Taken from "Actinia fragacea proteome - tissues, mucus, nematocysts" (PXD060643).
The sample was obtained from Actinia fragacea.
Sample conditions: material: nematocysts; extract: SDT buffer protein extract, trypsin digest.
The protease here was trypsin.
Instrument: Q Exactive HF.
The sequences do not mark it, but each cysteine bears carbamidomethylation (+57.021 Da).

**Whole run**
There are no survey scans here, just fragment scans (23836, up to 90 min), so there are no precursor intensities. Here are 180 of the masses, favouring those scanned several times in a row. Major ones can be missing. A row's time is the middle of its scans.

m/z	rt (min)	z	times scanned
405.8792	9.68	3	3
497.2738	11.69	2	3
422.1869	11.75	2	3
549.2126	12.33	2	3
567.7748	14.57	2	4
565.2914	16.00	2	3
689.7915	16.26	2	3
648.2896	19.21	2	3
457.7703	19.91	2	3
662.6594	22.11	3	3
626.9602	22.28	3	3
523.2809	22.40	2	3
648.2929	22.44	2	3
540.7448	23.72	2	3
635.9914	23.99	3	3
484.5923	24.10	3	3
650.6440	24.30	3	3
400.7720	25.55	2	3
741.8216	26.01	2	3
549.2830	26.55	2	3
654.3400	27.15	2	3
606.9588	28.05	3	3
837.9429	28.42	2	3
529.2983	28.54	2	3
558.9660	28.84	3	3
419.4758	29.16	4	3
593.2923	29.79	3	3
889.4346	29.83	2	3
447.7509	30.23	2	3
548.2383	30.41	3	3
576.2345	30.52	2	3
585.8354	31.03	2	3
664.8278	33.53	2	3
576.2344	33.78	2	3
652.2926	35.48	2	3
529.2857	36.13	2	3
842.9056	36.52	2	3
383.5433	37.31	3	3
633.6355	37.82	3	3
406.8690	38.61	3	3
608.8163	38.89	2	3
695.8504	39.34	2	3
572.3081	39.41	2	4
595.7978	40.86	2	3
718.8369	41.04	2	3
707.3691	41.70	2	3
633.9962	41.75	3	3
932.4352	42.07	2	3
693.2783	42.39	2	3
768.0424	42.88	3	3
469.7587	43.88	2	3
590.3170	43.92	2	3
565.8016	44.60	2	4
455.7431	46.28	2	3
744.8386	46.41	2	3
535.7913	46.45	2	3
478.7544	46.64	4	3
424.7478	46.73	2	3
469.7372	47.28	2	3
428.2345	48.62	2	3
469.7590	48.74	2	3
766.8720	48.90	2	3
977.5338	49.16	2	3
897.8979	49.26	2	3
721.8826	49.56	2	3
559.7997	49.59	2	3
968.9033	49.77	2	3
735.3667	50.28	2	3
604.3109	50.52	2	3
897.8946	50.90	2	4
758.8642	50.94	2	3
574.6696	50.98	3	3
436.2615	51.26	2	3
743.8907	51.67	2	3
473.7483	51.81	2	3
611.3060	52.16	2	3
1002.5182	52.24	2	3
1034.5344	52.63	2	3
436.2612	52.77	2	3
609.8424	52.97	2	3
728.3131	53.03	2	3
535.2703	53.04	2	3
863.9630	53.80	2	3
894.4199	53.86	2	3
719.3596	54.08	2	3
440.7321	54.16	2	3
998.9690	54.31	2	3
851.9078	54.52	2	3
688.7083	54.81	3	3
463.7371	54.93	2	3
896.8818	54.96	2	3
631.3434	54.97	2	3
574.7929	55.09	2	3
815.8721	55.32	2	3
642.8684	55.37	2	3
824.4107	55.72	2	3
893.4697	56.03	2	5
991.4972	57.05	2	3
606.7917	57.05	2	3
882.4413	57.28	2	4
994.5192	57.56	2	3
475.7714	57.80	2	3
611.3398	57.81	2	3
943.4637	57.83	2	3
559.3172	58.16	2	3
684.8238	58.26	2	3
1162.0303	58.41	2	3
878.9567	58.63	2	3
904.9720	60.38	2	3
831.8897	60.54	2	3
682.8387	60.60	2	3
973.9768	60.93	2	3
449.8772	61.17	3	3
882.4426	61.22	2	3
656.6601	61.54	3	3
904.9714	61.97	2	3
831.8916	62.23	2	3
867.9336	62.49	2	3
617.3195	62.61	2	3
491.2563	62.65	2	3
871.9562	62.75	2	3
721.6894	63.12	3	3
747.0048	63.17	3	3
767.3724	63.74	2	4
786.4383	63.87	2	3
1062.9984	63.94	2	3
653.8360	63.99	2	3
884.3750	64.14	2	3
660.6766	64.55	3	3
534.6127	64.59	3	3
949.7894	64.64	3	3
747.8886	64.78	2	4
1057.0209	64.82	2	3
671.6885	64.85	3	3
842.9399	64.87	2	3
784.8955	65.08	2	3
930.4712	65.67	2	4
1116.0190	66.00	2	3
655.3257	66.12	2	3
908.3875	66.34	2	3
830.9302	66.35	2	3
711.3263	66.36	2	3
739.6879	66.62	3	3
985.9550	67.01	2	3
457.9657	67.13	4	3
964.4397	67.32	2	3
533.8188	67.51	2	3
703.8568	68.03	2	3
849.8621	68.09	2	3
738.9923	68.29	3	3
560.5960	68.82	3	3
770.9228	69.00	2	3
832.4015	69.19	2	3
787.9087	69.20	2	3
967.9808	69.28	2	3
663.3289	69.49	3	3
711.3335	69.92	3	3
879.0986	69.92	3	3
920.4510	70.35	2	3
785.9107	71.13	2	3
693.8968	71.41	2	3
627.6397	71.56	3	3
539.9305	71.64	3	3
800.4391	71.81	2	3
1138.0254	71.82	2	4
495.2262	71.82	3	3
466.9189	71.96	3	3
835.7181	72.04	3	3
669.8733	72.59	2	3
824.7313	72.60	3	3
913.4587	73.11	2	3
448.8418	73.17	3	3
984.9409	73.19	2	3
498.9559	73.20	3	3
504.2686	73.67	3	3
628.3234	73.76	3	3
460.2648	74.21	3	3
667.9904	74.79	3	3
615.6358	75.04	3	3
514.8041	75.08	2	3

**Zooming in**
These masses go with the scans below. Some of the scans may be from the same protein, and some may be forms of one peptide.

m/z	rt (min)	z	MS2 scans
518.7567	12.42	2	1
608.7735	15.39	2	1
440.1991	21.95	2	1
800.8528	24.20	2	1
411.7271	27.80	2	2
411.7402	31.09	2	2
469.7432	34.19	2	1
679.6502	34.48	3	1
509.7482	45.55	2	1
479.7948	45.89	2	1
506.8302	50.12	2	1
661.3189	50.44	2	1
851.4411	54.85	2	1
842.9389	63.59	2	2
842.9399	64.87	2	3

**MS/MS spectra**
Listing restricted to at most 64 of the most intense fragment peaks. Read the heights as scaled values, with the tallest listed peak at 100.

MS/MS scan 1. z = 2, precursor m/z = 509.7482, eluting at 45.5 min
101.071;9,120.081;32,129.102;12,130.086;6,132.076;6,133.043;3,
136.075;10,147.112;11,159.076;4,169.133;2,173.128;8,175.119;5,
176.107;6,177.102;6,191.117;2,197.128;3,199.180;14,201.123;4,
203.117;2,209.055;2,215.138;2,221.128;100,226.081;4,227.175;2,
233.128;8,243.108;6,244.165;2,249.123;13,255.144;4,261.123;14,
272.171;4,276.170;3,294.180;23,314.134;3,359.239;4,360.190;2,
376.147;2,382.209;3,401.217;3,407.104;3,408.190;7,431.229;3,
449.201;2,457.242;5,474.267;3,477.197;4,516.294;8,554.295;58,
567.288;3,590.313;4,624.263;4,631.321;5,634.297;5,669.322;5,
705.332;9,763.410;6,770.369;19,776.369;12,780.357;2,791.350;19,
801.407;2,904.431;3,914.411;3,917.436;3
Putative peptide: TFTDPYFK
How sure: almost certain
Also possible: none in contention
Assigned peaks: Imm-F (120.08); y1-H2O (129.10); y1-NH3 (130.09); Imm-Y (136.08); y1 (147.11); a2 (221.13); internal PY-CO (233.13); b2 (249.12); internal PY (261.12); y2-H2O (276.17); y2 (294.18); internal TDP (314.13); internal DPY (376.15); internal PYF (408.19); y3 (457.24); internal TDPY (477.20); y4 (554.30); y5 (669.32); y6 (770.37); y7 (917.44)

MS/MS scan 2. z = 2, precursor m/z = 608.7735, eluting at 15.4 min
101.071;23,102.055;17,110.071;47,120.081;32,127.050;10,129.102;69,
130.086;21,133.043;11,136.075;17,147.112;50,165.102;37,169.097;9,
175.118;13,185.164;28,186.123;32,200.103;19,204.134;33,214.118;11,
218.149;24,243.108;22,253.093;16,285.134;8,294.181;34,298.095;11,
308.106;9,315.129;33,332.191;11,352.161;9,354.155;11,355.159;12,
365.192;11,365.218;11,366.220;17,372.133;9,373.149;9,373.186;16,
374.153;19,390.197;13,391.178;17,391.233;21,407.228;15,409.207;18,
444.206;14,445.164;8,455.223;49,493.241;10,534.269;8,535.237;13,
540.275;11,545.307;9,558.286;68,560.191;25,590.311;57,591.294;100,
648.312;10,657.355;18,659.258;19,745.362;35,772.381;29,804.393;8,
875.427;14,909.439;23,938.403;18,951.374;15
Putative peptide: FCHDVPAGEGK
How sure: almost certain
Also possible: none in contention
Assigned peaks: Imm-E (102.06); Imm-H (110.07); Imm-F (120.08); y1-H2O (129.10); y1-NH3 (130.09); Imm-C(cam) (133.04); y1 (147.11); y2-H2O (186.12); y2 (204.13); b2 (308.11); internal AGEG (315.13); internal HDV (352.16); internal PAGE (355.16); y4 (390.20); y5-NH3 (444.21); b3 (445.16); y9^2 (455.22); y10^2 (535.24); y6-H2O (540.28); y6 (558.29); b4 (560.19); y7 (657.36); b5 (659.26); y8 (772.38); y9 (909.44)

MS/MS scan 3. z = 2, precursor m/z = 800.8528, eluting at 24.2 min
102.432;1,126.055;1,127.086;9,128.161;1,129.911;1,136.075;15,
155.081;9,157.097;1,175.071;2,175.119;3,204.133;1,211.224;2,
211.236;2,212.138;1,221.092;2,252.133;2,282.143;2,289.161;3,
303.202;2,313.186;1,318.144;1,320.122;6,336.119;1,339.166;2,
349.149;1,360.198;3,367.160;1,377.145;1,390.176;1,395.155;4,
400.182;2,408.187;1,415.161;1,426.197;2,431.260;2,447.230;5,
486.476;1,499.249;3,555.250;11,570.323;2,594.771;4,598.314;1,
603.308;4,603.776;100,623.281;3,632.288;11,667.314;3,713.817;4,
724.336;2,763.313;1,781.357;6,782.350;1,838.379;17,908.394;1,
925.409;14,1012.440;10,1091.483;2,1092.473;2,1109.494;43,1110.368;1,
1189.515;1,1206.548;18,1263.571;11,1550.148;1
Putative peptide: SSYGPPSSGGGGYSAGGR
How sure: almost certain
Also possible: none in contention
Assigned peaks: internal GP-CO (127.09); Imm-Y (136.08); internal GP (155.08); b2 (175.07); y1 (175.12); internal YG (221.09); internal GPP (252.13); internal PPS (282.14); y3 (289.16); internal YGP (318.14); b3-H2O (320.12); internal GPPS (339.17); y4 (360.20); a4 (367.16); b4-H2O (377.15); b4 (395.16); internal PPSSG (426.20); y5 (447.23); y13^2 (555.25); y14-H2O^2 (594.77); y14^2 (603.78); y15-H2O^2 (623.28); y15^2 (632.29); y7 (667.31); y16^2 (713.82); y8 (724.34); y9 (781.36); y10 (838.38); y11 (925.41); y12 (1012.44); y13-H2O (1091.48); y13-NH3 (1092.47); y13 (1109.49); y14-NH3 (1189.52); y14 (1206.55); y15 (1263.57)

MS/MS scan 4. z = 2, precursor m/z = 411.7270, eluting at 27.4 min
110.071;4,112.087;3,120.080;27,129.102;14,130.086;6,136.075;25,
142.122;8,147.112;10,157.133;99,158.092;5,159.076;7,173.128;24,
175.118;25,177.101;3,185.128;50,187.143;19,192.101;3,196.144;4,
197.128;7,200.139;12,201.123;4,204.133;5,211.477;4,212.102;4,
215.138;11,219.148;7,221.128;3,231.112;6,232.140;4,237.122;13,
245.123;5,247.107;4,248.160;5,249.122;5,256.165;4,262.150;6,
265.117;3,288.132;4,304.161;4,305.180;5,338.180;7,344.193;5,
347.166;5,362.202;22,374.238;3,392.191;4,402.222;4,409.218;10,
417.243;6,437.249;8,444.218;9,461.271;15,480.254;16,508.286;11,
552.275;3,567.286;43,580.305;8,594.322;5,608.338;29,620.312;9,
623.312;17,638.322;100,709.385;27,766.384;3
Putative peptide: ALASAFSR
How sure: almost certain
Also possible: none in contention
Assigned peaks: Imm-R-NH3 (112.09); Imm-F (120.08); a2 (157.13); y1-NH3 (158.09); internal AS (159.08); y1 (175.12); b2 (185.13); y2-NH3 (245.12); b3 (256.17); y2 (262.15); y3-NH3 (392.19); y3 (409.22); y4 (480.25); y5 (567.29); y6-H2O (620.31); y6 (638.32)
Probable second peptide in the scan: ITFVGGTK (2+), giving y1 (147.11); b2 (215.14); y2 (248.16); y3 (305.18); y4 (362.20); b4 (461.27); y6 (608.34); y7 (709.39)

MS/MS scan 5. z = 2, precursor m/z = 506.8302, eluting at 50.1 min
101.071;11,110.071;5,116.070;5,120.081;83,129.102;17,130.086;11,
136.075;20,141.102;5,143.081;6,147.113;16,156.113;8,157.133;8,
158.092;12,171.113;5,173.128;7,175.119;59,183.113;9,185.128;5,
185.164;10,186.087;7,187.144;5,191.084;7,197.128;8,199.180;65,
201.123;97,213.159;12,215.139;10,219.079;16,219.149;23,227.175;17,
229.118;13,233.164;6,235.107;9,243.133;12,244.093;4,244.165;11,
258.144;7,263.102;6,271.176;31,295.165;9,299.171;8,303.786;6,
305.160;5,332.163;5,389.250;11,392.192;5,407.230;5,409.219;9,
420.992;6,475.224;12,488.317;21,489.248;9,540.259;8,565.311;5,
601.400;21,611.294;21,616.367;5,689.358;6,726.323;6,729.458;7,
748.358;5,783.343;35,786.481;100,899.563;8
Putative peptide: LIGQIVLTR
How sure: almost certain
Also possible: none in contention
Assigned peaks: Imm-Q (101.07); y1-NH3 (158.09); y1 (175.12); a2 (199.18); b2 (227.18); internal IGQ (299.17); y3 (389.25); y4 (488.32); y5 (601.40); y6 (729.46); y7 (786.48); y8 (899.56)

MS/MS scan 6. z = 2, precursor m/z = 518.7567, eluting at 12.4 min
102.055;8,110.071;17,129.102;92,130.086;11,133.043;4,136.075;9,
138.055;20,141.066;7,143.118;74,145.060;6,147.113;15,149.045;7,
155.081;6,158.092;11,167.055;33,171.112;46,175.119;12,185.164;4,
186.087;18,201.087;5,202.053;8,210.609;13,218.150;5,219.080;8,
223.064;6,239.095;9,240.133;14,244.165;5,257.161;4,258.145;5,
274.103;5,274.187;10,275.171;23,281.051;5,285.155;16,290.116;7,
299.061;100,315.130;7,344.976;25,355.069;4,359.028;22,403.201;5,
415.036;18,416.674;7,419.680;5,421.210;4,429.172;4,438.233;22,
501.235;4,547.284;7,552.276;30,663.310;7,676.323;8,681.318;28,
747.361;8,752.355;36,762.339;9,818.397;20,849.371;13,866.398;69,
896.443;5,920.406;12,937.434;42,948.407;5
Putative peptide: VANAENYGAK
How sure: almost certain
Also possible: none in contention
Assigned peaks: Imm-E (102.06); y1-H2O (129.10); y1-NH3 (130.09); Imm-Y (136.08); a2 (143.12); y1 (147.11); internal AN-CO (158.09); b2 (171.11); internal AN (186.09); internal AE (201.09); y2 (218.15); a3 (257.16); y3-NH3 (258.15); y3 (275.17); b3 (285.16); internal NAE (315.13); y4-NH3 (421.21); internal NAEN (429.17); y4 (438.23); y5 (552.28); y6-H2O (663.31); y6 (681.32); y7 (752.36); b7 (762.34); y8-NH3 (849.37); y8 (866.40); y9-NH3 (920.41); y9 (937.43)

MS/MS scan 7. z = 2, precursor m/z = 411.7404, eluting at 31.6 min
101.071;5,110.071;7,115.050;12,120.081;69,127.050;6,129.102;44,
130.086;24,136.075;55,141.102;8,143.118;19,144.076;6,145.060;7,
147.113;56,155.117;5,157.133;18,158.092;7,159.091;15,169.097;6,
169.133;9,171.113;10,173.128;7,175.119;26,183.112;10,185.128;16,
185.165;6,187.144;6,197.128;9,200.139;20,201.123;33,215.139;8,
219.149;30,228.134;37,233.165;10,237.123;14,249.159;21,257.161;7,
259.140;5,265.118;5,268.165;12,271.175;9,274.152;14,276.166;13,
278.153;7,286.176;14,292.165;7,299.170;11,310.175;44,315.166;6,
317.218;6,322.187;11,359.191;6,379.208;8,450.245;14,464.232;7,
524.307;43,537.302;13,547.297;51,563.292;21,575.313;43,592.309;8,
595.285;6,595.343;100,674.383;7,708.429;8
Putative peptide: GGLAITYK
How sure: almost certain
Also possible: none in contention
Assigned peaks: b2 (115.05); y1-H2O (129.10); y1-NH3 (130.09); Imm-Y (136.08); y1 (147.11); a3 (200.14); b3 (228.13); internal AIT-H2O (268.17); a4 (271.18); internal AIT (286.18); y2-H2O (292.17); b4 (299.17); y2 (310.18); y4 (524.31); y5 (595.34); y6 (708.43)

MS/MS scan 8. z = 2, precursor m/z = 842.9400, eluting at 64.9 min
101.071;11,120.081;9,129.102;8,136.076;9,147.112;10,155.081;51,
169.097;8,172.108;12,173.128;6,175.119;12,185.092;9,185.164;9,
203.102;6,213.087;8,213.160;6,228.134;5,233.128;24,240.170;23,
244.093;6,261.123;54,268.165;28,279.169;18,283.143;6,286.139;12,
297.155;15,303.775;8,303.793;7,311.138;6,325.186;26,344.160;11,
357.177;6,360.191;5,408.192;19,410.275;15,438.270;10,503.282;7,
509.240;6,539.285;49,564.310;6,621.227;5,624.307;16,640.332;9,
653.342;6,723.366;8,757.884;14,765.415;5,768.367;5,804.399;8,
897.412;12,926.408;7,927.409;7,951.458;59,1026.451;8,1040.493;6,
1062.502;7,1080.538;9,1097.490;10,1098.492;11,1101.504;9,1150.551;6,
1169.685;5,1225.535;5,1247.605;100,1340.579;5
Putative peptide: GIPGIPAQPMGYGDAIK
How sure: almost certain
Also possible: none in contention
Assigned peaks: Imm-Q (101.07); y1-H2O (129.10); Imm-Y (136.08); y1 (147.11); a3 (240.17); internal GDA (244.09); b3 (268.17); internal PAQ (297.16); b4 (325.19); internal GDAI (357.18); a5 (410.28); b5 (438.27); y5 (503.28); internal PGIPAQ (564.31); y12^2 (624.31); y7 (723.37); y15^2 (757.88); y9 (951.46); y11 (1150.55); y12 (1247.61)
Probable second peptide in the scan: ETLDQAEEDMYALR (2+), giving y1 (175.12); y5 (653.34); y6 (768.37); y7 (897.41); y8 (1026.45); y9 (1097.49); y11 (1340.58)

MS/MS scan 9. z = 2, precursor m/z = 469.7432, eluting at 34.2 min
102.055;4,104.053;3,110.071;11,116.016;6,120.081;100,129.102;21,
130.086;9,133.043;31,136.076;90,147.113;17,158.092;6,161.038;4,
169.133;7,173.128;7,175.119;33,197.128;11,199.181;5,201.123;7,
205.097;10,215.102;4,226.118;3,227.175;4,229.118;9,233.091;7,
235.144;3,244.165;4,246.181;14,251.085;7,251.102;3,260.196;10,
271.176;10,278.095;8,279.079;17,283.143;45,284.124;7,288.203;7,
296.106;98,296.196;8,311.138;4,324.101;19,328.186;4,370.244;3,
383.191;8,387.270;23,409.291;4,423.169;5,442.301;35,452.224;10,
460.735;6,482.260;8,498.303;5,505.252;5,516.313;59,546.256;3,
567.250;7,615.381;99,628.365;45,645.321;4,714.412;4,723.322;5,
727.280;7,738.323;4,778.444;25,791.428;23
Putative peptide: CYVEVIR
How sure: almost certain
Also possible: none in contention
Assigned peaks: Imm-E (102.06); a1 (133.04); Imm-Y (136.08); y1-NH3 (158.09); y1 (175.12); internal VE-CO (201.12); internal VE (229.12); y2-NH3 (271.18); y2 (288.20); a2 (296.11); b2 (324.10); internal VEV (328.19); y3-NH3 (370.24); y3 (387.27); b3 (423.17); prec-H2O^2 (460.74); y4-H2O (498.30); y4 (516.31); y5 (615.38); y6 (778.44)

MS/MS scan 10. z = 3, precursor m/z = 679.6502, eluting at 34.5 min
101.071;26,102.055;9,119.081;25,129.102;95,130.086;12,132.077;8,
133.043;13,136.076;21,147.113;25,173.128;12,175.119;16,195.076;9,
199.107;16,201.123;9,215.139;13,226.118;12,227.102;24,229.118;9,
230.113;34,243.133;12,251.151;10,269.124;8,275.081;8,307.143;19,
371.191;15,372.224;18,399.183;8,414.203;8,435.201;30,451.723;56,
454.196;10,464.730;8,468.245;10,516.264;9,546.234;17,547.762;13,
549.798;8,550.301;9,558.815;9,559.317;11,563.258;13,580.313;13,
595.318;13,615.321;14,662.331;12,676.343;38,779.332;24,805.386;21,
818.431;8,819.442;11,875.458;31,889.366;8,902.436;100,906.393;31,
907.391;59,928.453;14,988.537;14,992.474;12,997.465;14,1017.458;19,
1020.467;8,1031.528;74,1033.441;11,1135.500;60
Putative peptide: TQYRDDQLDPELQGACK
How sure: almost certain
Also possible: none in contention
Assigned peaks: Imm-Q (101.07); Imm-E (102.06); y1-H2O (129.10); y1-NH3 (130.09); Imm-C(cam) (133.04); Imm-Y (136.08); y1 (147.11); internal PE-CO (199.11); internal LD-CO (201.12); internal EL-CO (215.14); internal PE (227.10); internal LD (229.12); b2 (230.11); internal EL (243.13); y2 (307.14); internal ELQ (371.19); y4 (435.20); y8^2 (451.72); b7^2 (454.20); internal PELQ (468.25); y5-NH3 (546.23); y5 (563.26); y6 (676.34); b6 (779.33); y7 (805.39); y8 (902.44); b7 (907.39); a8 (992.47); y9 (1017.46); b8 (1020.47); b9 (1135.50)

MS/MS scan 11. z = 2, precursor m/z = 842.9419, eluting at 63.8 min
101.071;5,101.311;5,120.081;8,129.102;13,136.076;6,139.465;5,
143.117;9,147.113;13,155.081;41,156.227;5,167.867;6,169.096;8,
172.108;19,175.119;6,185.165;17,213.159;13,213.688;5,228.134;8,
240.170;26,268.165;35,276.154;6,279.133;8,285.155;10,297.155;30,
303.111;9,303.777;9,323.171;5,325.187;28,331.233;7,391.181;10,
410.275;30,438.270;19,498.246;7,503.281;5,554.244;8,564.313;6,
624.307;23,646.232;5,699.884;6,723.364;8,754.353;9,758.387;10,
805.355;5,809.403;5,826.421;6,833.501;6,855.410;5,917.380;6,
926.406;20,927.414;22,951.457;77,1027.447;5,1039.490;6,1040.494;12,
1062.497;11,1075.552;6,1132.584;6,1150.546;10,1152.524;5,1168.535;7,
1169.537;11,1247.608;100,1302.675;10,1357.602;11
The same precursor as scan 8. Shared peaks include that scan's b5, y1, y5, y7, y9, y11, y12 and y12^2.
Putative peptide: GIPGIPAQPMGYGDAIK
How sure: highly likely
Also possible: none in contention
Assigned peaks: Imm-Q (101.07); y1-H2O (129.10); Imm-Y (136.08); a2 (143.12); y1 (147.11); internal PG (155.08); internal PA (169.10); a3 (240.17); b3 (268.17); internal PAQ (297.16); b4 (325.19); y3 (331.23); a5 (410.28); b5 (438.27); y5 (503.28); internal PGIPAQ (564.31); y12^2 (624.31); y7 (723.36); y9 (951.46); y10-NH3 (1062.50); y11 (1150.55); y12 (1247.61)
Probable second peptide in the scan: VLNGMEIGDSLYDEK (2+), giving b2 (213.16); y2 (276.15); y3 (391.18); y4 (554.24); y8 (926.41); y9 (1039.49); y10 (1168.54)

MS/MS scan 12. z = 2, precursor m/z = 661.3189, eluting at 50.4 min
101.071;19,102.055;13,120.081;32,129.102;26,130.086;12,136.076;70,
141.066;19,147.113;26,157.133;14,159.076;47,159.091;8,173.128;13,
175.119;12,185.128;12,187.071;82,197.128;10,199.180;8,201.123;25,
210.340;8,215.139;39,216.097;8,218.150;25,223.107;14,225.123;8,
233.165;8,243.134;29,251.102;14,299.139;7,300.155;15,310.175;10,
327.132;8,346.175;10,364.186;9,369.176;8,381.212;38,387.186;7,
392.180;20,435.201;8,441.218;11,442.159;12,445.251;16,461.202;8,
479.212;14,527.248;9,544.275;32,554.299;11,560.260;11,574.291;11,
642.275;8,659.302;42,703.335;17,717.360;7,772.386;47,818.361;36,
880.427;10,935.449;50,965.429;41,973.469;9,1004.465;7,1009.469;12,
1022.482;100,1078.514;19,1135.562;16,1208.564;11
Putative peptide: GEISYIDYYAK
How sure: almost certain
Also possible: none in contention
Assigned peaks: Imm-E (102.06); y1-H2O (129.10); y1-NH3 (130.09); Imm-Y (136.08); y1 (147.11); a2 (159.08); b2 (187.07); y2-NH3 (201.12); internal EI-CO (215.14); y2 (218.15); internal SY-CO (223.11); internal EI-H2O (225.12); internal EI (243.13); internal SY (251.10); internal YY-CO (299.14); b3 (300.16); internal YY (327.13); y3-NH3 (364.19); b4-H2O (369.18); y3 (381.21); b4 (387.19); internal YID (392.18); internal DYY (442.16); internal SYID (479.21); y4-NH3 (527.25); y4 (544.28); y5-NH3 (642.28); y5 (659.30); y6 (772.39); y7 (935.45); y8-H2O (1004.47); y8 (1022.48); y9 (1135.56)

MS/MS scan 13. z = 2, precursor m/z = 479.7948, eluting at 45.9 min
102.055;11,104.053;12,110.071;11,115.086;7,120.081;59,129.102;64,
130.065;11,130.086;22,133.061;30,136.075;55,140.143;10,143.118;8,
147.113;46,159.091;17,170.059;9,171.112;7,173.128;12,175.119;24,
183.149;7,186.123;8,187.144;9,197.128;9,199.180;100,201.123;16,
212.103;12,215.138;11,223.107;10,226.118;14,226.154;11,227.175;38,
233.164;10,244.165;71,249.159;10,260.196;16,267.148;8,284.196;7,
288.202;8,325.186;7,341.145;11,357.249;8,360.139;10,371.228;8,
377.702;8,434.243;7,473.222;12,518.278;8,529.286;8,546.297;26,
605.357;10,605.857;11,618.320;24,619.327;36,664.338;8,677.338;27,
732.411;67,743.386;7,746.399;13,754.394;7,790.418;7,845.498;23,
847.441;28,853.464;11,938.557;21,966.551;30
Putative peptide: ILITEELK
How sure: almost certain
Also possible: none in contention
Assigned peaks: Imm-E (102.06); y1-H2O (129.10); y1-NH3 (130.09); y1 (147.11); a2 (199.18); b2 (227.18); y2 (260.20); internal TEE (360.14); y3-H2O (371.23); internal ITEE (473.22); y4 (518.28); y5 (619.33); y6 (732.41); y7 (845.50)
Probable second peptide in the scan: IGLMGLNSR (2+), giving b2 (171.11); y1 (175.12); b3 (284.20); y5 (546.30); y6 (677.34); y7 (790.42); y8 (847.44)

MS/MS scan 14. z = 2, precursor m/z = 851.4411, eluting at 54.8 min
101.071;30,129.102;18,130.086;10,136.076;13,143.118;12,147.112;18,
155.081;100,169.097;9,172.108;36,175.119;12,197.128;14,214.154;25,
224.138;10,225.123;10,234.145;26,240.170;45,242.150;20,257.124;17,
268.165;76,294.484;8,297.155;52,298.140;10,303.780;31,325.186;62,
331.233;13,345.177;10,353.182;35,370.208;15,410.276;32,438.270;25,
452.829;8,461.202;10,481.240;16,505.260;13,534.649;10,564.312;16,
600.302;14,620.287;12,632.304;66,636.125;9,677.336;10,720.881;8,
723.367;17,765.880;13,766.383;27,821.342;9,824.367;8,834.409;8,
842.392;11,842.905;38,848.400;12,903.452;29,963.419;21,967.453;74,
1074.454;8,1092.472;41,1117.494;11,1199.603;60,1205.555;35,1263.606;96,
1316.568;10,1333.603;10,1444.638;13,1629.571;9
Putative peptide: GIPGIPAQPM(ox)GYGDAIK at M+1
How sure: more likely than not
Also possible: GIPGIPAQP(ox)MGYGDAIK at M+1, less likely
These differ only in where the modification sits.
Assigned peaks (top candidate): Imm-Q (101.07); y1-H2O (129.10); y1-NH3 (130.09); Imm-Y (136.08); a2 (143.12); y1 (147.11); a3 (240.17); b3 (268.17); internal PAQ (297.16); b4 (325.19); y3 (331.23); a5 (410.28); b5 (438.27); internal PGIPAQ (564.31); y12-CH4SO^2 (600.30); y12^2 (632.30); y7 (723.37); y15^2 (765.88); y15^2 M+1 (766.38); y9-CH4SO (903.45); y9 (967.45); y12-CH4SO (1199.60); y12 (1263.61)

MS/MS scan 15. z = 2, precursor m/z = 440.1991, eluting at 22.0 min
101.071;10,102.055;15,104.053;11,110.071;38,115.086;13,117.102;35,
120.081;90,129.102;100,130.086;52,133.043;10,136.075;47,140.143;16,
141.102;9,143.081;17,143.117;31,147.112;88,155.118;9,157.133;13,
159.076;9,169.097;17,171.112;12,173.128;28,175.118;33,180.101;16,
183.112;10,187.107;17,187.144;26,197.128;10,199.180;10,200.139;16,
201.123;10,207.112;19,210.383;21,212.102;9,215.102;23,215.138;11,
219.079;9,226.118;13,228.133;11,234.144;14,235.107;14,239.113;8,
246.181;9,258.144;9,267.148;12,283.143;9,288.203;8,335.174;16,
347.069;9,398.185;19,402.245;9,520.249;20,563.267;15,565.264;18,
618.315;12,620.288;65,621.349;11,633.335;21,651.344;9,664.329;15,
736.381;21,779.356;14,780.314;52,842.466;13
Putative peptide: VCGPMGMK
How sure: almost certain
Also possible: none in contention
Assigned peaks: Imm-M (104.05); y1-H2O (129.10); y1-NH3 (130.09); Imm-C(cam) (133.04); y1 (147.11); y3 (335.17); y5 (563.27); y6 (620.29); y7 (780.31)

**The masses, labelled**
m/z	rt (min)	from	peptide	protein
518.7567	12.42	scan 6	VANAENYGAK	glutamate carboxypeptidase II (A0A6P8IWW8)
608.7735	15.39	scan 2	FCHDVPAGEGK	Golgi apparatus protein 1-like isoform X1 (A0A6P8HIS0)
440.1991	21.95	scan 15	VCGPMGMK	Piwi-like protein 1 (A0A6P8HSQ4)
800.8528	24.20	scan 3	SSYGPPSSGGGGYSAGGR	RNA-binding motif protein, X chromosome-like (A0A6P8I4P2)
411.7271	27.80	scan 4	ALASAFSR	RNA-binding motif protein, X chromosome-like (A0A6P8I4P2)
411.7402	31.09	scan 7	GGLAITYK	glutamate carboxypeptidase II (A0A6P8IWW8)
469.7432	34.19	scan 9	CYVEVIR	Golgi apparatus protein 1-like isoform X1 (A0A6P8HIS0)
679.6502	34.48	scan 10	TQYRDDQLDPELQGACK	Golgi apparatus protein 1-like isoform X1 (A0A6P8HIS0)
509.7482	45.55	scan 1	TFTDPYFK	glutamate carboxypeptidase II (A0A6P8IWW8)
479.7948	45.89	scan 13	ILITEELK	Uncharacterized protein LOC116294419 (A0A6P8HQQ1)
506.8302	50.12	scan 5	LIGQIVLTR	Piwi-like protein 1 (A0A6P8HSQ4)
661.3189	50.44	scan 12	GEISYIDYYAK	Piwi-like protein 1 (A0A6P8HSQ4)
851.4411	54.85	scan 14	GIPGIPAQPM(ox)GYGDAIK at M+1 (site uncertain)	glutamate carboxypeptidase II (A0A6P8IWW8)
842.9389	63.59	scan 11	GIPGIPAQPMGYGDAIK	glutamate carboxypeptidase II (A0A6P8IWW8)
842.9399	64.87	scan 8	GIPGIPAQPMGYGDAIK	glutamate carboxypeptidase II (A0A6P8IWW8)

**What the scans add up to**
- Scans 1, 6, 7, 8, 11 and 14: 4 peptides of glutamate carboxypeptidase II (LOC116305801, A0A6P8IWW8, Actinia tenebrosa). These scans cover residues 228-237, 301-317, 333-340 and 567-574 of its 747 residues.
- Scans 2, 9 and 10: 3 peptides of Golgi apparatus protein 1-like isoform X1 (LOC116292546, A0A6P8HIS0, Actinia tenebrosa). These scans cover residues 300-310, 901-917 and 1009-1015 of its 1141 residues.
- Scans 3 and 4: 2 peptides of RNA-binding motif protein, X chromosome-like (LOC116299044, A0A6P8I4P2, Actinia tenebrosa). These scans cover residues 22-29 and 285-302 of its 304 residues.
- Scans 5, 12 and 15: 3 peptides of Piwi-like protein 1 (LOC116294737, A0A6P8HSQ4, Actinia tenebrosa). These scans cover residues 333-341, 367-377 and 547-554 of its 899 residues.